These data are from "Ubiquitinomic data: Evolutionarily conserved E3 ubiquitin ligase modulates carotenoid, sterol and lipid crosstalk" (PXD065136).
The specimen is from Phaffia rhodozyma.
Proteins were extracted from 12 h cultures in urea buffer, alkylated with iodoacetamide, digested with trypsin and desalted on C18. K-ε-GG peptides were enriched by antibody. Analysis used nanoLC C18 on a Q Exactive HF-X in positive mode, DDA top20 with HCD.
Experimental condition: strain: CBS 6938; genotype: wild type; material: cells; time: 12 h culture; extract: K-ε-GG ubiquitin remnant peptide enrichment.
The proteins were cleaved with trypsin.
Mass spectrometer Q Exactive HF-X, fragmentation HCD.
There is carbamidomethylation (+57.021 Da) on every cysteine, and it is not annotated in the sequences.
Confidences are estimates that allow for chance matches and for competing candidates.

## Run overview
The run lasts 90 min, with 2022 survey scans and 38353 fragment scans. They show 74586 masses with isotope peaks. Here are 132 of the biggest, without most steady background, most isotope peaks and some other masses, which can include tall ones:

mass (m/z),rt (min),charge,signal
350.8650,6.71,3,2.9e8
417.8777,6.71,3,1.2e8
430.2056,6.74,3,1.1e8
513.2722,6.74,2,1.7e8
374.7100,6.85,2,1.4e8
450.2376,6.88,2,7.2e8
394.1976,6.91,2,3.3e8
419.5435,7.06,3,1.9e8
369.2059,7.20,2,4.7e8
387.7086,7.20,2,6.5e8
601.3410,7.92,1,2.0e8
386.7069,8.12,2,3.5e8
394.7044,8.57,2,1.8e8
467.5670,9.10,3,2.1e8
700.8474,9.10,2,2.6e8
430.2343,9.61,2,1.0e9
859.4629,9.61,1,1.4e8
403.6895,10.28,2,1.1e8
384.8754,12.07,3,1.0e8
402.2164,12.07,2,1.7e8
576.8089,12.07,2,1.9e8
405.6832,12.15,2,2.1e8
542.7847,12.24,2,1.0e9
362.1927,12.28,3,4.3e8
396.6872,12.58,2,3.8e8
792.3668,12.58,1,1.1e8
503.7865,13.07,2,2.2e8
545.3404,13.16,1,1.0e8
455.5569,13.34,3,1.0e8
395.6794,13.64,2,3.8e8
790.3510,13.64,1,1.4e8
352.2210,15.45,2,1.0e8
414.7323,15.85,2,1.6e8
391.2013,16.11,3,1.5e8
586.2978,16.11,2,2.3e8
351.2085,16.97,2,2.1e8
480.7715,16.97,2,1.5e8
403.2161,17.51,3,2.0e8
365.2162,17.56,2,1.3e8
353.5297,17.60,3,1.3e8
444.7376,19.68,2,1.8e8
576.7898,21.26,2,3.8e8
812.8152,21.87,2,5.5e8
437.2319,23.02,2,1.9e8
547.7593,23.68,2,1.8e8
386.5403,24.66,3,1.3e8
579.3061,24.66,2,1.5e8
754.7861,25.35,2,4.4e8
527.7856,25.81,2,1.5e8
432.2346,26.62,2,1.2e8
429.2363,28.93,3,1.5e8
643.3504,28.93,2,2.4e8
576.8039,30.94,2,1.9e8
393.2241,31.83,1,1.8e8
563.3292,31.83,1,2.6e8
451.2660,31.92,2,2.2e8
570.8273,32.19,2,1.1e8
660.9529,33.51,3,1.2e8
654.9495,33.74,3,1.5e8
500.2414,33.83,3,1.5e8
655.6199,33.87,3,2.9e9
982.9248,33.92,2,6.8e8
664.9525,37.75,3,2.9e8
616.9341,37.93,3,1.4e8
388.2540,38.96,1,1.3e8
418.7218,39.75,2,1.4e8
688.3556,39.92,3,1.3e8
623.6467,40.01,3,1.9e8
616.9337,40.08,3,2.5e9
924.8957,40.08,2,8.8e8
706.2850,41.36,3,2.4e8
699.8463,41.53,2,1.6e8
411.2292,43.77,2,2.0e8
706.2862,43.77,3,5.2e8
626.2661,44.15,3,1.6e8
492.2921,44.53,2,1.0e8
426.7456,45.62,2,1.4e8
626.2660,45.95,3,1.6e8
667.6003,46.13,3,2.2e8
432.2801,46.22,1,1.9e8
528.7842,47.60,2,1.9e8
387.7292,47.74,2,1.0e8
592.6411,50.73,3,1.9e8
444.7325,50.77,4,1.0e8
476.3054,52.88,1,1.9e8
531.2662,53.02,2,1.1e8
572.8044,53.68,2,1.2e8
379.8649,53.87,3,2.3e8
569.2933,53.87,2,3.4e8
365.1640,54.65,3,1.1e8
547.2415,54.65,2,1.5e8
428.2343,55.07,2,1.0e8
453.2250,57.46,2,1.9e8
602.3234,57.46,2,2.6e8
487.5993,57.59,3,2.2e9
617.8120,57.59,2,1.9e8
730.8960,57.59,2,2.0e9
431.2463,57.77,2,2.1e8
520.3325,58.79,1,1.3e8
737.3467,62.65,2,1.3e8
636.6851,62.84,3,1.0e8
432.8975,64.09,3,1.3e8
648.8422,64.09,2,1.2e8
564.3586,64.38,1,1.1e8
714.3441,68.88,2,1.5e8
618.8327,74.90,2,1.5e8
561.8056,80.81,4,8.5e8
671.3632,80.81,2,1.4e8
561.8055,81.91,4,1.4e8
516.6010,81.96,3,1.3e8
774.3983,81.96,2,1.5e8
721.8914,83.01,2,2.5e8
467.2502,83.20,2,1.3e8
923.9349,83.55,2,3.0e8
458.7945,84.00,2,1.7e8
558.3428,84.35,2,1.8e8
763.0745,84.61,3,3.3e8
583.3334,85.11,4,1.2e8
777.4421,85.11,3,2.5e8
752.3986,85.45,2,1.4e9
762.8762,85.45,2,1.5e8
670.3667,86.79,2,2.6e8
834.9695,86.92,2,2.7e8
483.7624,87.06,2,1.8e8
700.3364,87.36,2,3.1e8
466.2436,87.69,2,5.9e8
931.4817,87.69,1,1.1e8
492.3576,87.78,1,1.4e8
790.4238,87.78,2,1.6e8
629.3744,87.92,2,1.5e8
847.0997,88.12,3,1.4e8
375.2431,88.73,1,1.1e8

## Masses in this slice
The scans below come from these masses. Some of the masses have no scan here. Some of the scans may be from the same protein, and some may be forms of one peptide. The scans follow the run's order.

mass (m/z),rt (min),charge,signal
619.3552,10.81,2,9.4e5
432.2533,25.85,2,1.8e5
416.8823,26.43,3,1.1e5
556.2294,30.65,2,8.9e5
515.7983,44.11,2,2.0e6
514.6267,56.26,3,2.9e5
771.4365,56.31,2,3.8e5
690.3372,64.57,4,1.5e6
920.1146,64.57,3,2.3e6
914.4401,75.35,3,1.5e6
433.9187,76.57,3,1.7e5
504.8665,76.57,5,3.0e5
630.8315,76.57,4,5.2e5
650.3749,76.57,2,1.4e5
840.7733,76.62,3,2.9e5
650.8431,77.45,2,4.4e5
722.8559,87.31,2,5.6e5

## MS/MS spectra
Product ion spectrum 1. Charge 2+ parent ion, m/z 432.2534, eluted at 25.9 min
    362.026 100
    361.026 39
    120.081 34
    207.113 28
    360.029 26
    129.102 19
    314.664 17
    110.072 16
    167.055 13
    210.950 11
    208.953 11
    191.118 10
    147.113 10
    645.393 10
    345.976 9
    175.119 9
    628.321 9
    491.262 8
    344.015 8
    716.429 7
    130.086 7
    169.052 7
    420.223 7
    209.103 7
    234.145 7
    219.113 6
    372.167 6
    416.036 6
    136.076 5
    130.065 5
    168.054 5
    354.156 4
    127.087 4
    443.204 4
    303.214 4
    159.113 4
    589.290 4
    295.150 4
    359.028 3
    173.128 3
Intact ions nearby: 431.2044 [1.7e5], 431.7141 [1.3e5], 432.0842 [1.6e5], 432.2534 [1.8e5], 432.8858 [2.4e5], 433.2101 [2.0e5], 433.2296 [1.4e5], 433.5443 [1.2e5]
Fragment matches: 120.081 (imm(F)); 129.102 (y1-H2O); 130.086 (y1-NH3); 147.113 (y1); 191.118 (a2); 219.113 (b2); 645.393 (y5); 716.429 (y6)
Shortlist:
#1 FAEIQKK | 75%
From: Metallopeptidase (A0A0F7SSB4, Phaffia rhodozyma), if the peptide is right

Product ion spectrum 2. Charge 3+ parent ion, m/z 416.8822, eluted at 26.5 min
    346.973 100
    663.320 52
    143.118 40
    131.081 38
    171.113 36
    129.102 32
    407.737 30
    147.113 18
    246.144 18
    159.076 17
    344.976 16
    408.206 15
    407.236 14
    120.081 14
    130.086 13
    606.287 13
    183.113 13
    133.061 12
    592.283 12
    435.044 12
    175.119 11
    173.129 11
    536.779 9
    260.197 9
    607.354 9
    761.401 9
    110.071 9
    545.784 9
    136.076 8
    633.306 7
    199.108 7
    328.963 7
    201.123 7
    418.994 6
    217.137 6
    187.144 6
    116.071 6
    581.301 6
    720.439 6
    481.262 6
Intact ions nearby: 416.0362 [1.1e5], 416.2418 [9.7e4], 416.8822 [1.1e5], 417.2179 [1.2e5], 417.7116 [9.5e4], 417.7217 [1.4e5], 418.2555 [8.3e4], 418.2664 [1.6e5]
Fragment matches: 129.102 (y1-H2O); 130.086 (y1-NH3); 131.081 (a2); 147.113 (y1); 159.076 (b2); 260.197 (y2); 481.262 (y8 2+); 536.779 (y9-H2O 2+); 545.784 (y9 2+); 581.301 (y10 2+); 633.306 (y5); 761.401 (y6)
Shortlist:
#1 SAESIKDEELK | 99%
From: Metallopeptidase (A0A0F7SSB4, Phaffia rhodozyma)

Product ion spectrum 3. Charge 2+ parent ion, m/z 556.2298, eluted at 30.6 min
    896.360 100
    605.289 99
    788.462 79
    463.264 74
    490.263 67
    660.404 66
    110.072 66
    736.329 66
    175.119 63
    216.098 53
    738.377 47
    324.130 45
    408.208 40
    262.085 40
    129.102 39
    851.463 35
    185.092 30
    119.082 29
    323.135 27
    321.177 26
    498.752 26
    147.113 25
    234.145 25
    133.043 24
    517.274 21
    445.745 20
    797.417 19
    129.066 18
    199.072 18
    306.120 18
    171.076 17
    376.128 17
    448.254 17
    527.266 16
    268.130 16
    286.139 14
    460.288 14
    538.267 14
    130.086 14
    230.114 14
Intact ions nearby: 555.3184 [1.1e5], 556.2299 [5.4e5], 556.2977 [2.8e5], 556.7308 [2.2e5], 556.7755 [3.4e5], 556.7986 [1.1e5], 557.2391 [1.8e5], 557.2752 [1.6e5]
Fragment matches: 133.043 (imm(C(cam))); 175.119 (y1); 199.072 (b2-NH3); 216.098 (b2); 376.128 (b3); 490.263 (y4); 605.289 (y5); 736.329 (y6); 896.360 (y7)
Shortlist:
#1 TNCMDSLDR | 99%
From: Putative phosphoinositide phosphatase (A0A0F7STX8, Phaffia rhodozyma)
Probably mixed in: DAHQSLLATR (2+), giving 324.130 (b3); 460.288 (y4); 660.404 (y6); 788.462 (y7)

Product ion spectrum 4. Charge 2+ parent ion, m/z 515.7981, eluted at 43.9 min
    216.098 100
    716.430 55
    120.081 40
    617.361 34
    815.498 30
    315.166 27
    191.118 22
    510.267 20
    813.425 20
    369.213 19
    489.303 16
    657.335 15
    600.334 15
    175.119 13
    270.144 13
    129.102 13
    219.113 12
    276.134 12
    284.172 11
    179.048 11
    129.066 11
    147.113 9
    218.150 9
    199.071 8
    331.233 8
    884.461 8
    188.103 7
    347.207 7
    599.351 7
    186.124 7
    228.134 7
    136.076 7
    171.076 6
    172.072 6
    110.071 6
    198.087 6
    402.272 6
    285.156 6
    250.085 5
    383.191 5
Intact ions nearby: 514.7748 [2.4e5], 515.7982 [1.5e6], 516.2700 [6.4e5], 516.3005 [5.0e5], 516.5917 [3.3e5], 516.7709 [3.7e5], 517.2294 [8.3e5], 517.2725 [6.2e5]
Fragment matches: 129.102 (y1-H2O); 147.113 (y1); 188.103 (a2); 198.087 (b2-H2O); 199.071 (b2-NH3); 216.098 (b2); 218.150 (y2); 228.134 (internal VQ); 315.166 (b3); 331.233 (y3); 402.272 (y4); 489.303 (y5); 599.351 (y6-H2O); 600.334 (y6-NH3); 617.361 (y6); 716.430 (y7); 815.498 (y8)
Shortlist:
#1 TNVVQSALAK | 99%
From: Putative phosphoinositide phosphatase (A0A0F7STX8, Phaffia rhodozyma)

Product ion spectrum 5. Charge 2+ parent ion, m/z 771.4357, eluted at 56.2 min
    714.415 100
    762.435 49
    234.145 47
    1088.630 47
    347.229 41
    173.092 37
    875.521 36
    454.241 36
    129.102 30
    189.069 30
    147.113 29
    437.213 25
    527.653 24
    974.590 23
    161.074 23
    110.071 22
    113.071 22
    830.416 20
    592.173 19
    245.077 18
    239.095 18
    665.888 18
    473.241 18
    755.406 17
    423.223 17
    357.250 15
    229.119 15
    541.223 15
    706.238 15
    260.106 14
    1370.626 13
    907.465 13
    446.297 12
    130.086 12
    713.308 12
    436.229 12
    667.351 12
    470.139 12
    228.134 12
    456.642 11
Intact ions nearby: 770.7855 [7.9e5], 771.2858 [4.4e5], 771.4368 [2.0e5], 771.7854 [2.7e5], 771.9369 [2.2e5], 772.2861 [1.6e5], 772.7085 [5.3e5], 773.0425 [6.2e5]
Fragment matches: 129.102 (y1-H2O); 130.086 (y1-NH3); 147.113 (y1); 234.145 (y2); 347.229 (y3); 436.229 (b3-H2O); 437.213 (b3-NH3); 446.297 (y4); 454.241 (b3); 665.888 (y11 2+); 667.351 (b5); 714.415 (y12 2+); 762.435 (y7); 875.521 (y8); 974.590 (y9); 1088.630 (y10)
Shortlist:
#1 NPK(+114.04)NVLSQTVLSK | 99%
From: Cysteine proteinase 1, mitochondrial (A0A0F7SLI2, Phaffia rhodozyma)

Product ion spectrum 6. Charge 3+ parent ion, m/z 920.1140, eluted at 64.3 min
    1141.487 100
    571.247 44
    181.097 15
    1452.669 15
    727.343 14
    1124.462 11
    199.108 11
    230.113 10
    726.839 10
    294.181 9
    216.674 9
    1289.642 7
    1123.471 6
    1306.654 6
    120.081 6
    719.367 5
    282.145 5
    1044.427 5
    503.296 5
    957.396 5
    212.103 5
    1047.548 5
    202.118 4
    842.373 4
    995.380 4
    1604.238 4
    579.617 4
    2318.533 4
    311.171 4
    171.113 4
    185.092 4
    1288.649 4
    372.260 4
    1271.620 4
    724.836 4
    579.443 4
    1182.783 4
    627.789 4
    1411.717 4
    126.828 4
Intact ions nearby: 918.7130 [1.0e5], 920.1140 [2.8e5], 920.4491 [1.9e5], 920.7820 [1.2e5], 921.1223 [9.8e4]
Fragment matches: 120.081 (imm(F)); 171.113 (internal TP-CO); 181.097 (internal TP-H2O); 185.092 (internal PS); 199.108 (internal TP); 202.118 (a2); 212.103 (b2-H2O); 230.113 (b2); 311.171 (b3-H2O); 503.296 (internal K(+114.04)FI); 571.247 (y10 2+); 627.789 (y11 2+); 726.839 (y13 2+); 727.343 (y6); 842.373 (y7); 957.396 (y8); 1044.427 (y9); 1047.548 (b8); 1123.471 (y10-H2O); 1124.462 (y10-NH3); 1141.487 (y10); 1288.649 (b11-H2O); 1289.642 (b11-NH3); 1306.654 (b11); 1452.669 (y13)
Shortlist:
#1 QTVSEK(+114.04)FISATPTIPSDDNNTHNK | 90%
From: Cysteine proteinase 1, mitochondrial (A0A0F7SLI2, Phaffia rhodozyma)

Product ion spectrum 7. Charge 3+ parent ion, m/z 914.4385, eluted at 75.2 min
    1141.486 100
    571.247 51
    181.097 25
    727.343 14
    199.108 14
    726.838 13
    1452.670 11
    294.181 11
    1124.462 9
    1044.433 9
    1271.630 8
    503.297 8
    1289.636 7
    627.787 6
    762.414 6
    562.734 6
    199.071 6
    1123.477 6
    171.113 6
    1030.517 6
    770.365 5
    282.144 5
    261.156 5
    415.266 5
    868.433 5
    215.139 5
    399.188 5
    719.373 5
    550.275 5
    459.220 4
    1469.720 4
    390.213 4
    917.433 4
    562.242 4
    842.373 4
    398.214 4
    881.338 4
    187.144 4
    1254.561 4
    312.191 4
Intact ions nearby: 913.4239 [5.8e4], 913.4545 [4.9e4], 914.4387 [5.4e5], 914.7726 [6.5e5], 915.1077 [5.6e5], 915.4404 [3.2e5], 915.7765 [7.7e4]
Relative to scan 6, this peptide measures about 17.03 Da lighter. Shared peaks include scan 6's y6, y7, y9, y10, y10 2+, y11 2+, y13 and y13 2+. Moved by the same mass: scan 6's b8 to 1030.517, b11 to 1289.636.
Fragment matches: 171.113 (internal TP-CO); 181.097 (internal TP-H2O); 187.144 (internal TI-CO); 199.108 (internal TP); 215.139 (internal TI); 261.156 (y2); 294.181 (internal PTI-H2O); 312.191 (internal PTI); 390.213 (internal K(+114.04)F); 398.214 (y3); 399.188 (b4); 459.220 (b7 2+); 503.297 (internal K(+114.04)FI); 550.275 (b9-H2O 2+); 562.242 (y10-H2O 2+); 562.734 (y10-NH3 2+); 571.247 (y10 2+); 627.787 (y11 2+); 726.838 (y13 2+); 727.343 (y6); 770.365 (b6); 842.373 (y7); 917.433 (b7); 1030.517 (b8); 1044.433 (y9); 1123.477 (y10-H2O); 1124.462 (y10-NH3); 1141.486 (y10); 1254.561 (y11); 1271.630 (b11-H2O); 1289.636 (b11); 1452.670 (y13); 1469.720 (b13-H2O)
Shortlist:
#1 (-17.03)-QTVSEK(+114.04)FISATPTIPSDDNNTHNK | 99%
From: Cysteine proteinase 1, mitochondrial (A0A0F7SLI2, Phaffia rhodozyma)

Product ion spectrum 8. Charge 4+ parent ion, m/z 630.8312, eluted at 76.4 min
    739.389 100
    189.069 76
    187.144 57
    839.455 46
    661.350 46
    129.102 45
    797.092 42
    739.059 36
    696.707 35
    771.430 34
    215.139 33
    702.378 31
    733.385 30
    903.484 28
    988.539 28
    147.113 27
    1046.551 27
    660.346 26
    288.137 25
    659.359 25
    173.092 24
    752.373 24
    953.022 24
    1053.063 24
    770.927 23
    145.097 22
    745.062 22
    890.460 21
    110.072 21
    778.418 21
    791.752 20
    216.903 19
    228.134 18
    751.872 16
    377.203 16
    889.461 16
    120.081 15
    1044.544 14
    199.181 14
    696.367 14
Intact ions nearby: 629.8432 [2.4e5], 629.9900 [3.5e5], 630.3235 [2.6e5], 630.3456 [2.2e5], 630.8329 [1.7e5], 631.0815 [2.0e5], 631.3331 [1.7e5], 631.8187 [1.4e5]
Fragment matches: 110.072 (imm(H)); 129.102 (y1-H2O); 147.113 (y1); 189.069 (b2); 288.137 (b3); 377.203 (y3); 659.359 (y17 3+); 702.378 (y18 3+); 745.062 (y19 3+); 770.927 (y13 2+); 771.430 (y13 2+ M+1); 797.092 (y21 3+); 839.455 (y14 2+); 903.484 (y15 2+); 953.022 (y16 2+); 988.539 (y17 2+); 1044.544 (y18-NH3 2+); 1053.063 (y18 2+)
Shortlist:
#1 MGVQEAVQHGLLRPYEVVHTEK | 99%
From: Metallopeptidase (A0A0F7SSB4, Phaffia rhodozyma)

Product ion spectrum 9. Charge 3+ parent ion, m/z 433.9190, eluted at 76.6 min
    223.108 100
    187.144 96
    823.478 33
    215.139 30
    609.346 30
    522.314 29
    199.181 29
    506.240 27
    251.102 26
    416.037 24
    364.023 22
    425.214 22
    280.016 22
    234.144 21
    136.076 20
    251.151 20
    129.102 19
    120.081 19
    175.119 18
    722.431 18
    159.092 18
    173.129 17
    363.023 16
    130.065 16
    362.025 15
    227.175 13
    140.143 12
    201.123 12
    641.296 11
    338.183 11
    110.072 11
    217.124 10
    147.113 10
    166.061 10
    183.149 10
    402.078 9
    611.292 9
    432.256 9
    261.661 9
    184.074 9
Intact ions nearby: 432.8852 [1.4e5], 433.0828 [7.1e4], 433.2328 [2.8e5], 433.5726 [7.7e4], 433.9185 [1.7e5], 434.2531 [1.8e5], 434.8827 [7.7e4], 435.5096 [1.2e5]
Fragment matches: 110.072 (imm(H)); 136.076 (imm(Y)); 175.119 (y1); 223.108 (a2); 251.102 (b2); 261.661 (y4 2+); 522.314 (y4); 609.346 (y5); 722.431 (y6); 823.478 (y7)
Shortlist:
#1 SYILTLSPHLR | 99%
From: Predicted transporter (Major facilitator superfamily) (A0A0F7SQT3, Phaffia rhodozyma)

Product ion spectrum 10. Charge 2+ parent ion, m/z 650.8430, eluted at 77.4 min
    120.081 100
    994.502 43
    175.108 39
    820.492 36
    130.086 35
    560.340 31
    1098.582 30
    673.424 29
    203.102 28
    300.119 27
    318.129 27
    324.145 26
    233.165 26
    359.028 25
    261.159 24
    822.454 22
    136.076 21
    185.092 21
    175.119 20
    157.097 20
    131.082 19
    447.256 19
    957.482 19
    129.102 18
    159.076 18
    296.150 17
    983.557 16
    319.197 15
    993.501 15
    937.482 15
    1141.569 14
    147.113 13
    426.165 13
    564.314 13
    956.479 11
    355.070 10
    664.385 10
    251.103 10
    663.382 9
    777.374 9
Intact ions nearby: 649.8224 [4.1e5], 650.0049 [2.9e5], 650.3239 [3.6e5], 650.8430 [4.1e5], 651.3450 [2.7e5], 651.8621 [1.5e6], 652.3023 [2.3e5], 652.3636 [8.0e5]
Fragment matches: 120.081 (imm(F)); 129.102 (y1-H2O); 130.086 (y1-NH3); 136.076 (imm(Y)); 147.113 (y1); 175.108 (a2); 185.092 (b2-H2O); 203.102 (b2); 233.165 (internal FI-CO); 261.159 (internal FI); 300.119 (b3-H2O); 318.129 (b3); 319.197 (y3); 426.165 (internal DYF); 447.256 (y4); 560.340 (y5); 673.424 (y6); 820.492 (y7); 983.557 (y8); 1098.582 (y9)
Shortlist:
#1 TTDYFIIQATK | 99%
From: Putative phosphoinositide phosphatase (A0A0F7STX8, Phaffia rhodozyma)

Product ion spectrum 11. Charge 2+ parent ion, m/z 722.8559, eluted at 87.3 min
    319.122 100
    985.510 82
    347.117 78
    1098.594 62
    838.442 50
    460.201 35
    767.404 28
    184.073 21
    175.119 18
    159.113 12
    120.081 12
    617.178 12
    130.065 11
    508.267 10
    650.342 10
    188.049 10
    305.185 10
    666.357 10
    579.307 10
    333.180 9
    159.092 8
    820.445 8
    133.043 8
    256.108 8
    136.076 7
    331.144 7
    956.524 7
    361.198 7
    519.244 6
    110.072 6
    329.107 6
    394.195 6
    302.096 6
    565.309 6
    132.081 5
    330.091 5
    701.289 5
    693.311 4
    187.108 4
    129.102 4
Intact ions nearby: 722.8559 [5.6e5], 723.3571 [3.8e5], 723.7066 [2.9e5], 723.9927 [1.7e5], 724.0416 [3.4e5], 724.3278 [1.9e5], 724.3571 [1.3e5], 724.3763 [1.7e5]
Fragment matches: 120.081 (imm(F)); 133.043 (a1); 136.076 (imm(Y)); 159.092 (imm(W)); 175.119 (y1); 319.122 (a2); 329.107 (b2-H2O); 347.117 (b2); 460.201 (b3); 565.309 (y4); 666.357 (y5); 767.404 (y6); 838.442 (y7); 985.510 (y8); 1098.594 (y9)
Shortlist:
#1 CWLFATTNLYR | 99%
From: Cysteine proteinase 1, mitochondrial (A0A0F7SLI2, Phaffia rhodozyma)

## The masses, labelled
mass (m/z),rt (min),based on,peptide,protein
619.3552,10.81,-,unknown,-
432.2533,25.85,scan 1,FAEIQKK (uncertain),"Metallopeptidase (A0A0F7SSB4), if the peptide is right"
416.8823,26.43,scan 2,SAESIKDEELK,Metallopeptidase (A0A0F7SSB4)
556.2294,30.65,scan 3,TNCMDSLDR,Putative phosphoinositide phosphatase (A0A0F7STX8)
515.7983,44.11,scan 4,TNVVQSALAK,Putative phosphoinositide phosphatase (A0A0F7STX8)
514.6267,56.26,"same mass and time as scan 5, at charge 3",NPK(+114.04)NVLSQTVLSK,"Cysteine proteinase 1, mitochondrial (A0A0F7SLI2)"
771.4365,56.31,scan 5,NPK(+114.04)NVLSQTVLSK,"Cysteine proteinase 1, mitochondrial (A0A0F7SLI2)"
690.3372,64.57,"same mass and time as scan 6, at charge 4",QTVSEK(+114.04)FISATPTIPSDDNNTHNK,"Cysteine proteinase 1, mitochondrial (A0A0F7SLI2)"
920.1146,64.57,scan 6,QTVSEK(+114.04)FISATPTIPSDDNNTHNK,"Cysteine proteinase 1, mitochondrial (A0A0F7SLI2)"
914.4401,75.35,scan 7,(-17.03)-QTVSEK(+114.04)FISATPTIPSDDNNTHNK,"Cysteine proteinase 1, mitochondrial (A0A0F7SLI2)"
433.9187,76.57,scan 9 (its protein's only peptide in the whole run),SYILTLSPHLR,Predicted transporter (Major facilitator superfamily) (A0A0F7SQT3) (rests on one peptide)
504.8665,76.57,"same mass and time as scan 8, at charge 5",MGVQEAVQHGLLRPYEVVHTEK,Metallopeptidase (A0A0F7SSB4)
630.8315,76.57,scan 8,MGVQEAVQHGLLRPYEVVHTEK,Metallopeptidase (A0A0F7SSB4)
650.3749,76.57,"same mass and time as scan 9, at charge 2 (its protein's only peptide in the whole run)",SYILTLSPHLR,Predicted transporter (Major facilitator superfamily) (A0A0F7SQT3) (rests on one peptide)
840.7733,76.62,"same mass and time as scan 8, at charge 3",MGVQEAVQHGLLRPYEVVHTEK,Metallopeptidase (A0A0F7SSB4)
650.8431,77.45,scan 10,TTDYFIIQATK,Putative phosphoinositide phosphatase (A0A0F7STX8)
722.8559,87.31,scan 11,CWLFATTNLYR,"Cysteine proteinase 1, mitochondrial (A0A0F7SLI2)"

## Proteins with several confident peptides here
- Scans 2 and 8: 2 peptides of Metallopeptidase (A0A0F7SSB4, Phaffia rhodozyma). These scans cover residues 303-324 and 359-369 of its 398 residues. Scan 1 may belong here too.
- Scans 3, 4 and 10: 3 peptides of Putative phosphoinositide phosphatase (A0A0F7STX8, Phaffia rhodozyma). These scans cover residues 16-26 and 405-423 of its 649 residues.
- Scans 5, 6, 7 and 11: 3 peptides of Cysteine proteinase 1, mitochondrial (A0A0F7SLI2, Phaffia rhodozyma). These scans cover residues 14-37, 57-69 and 109-119 of its 484 residues.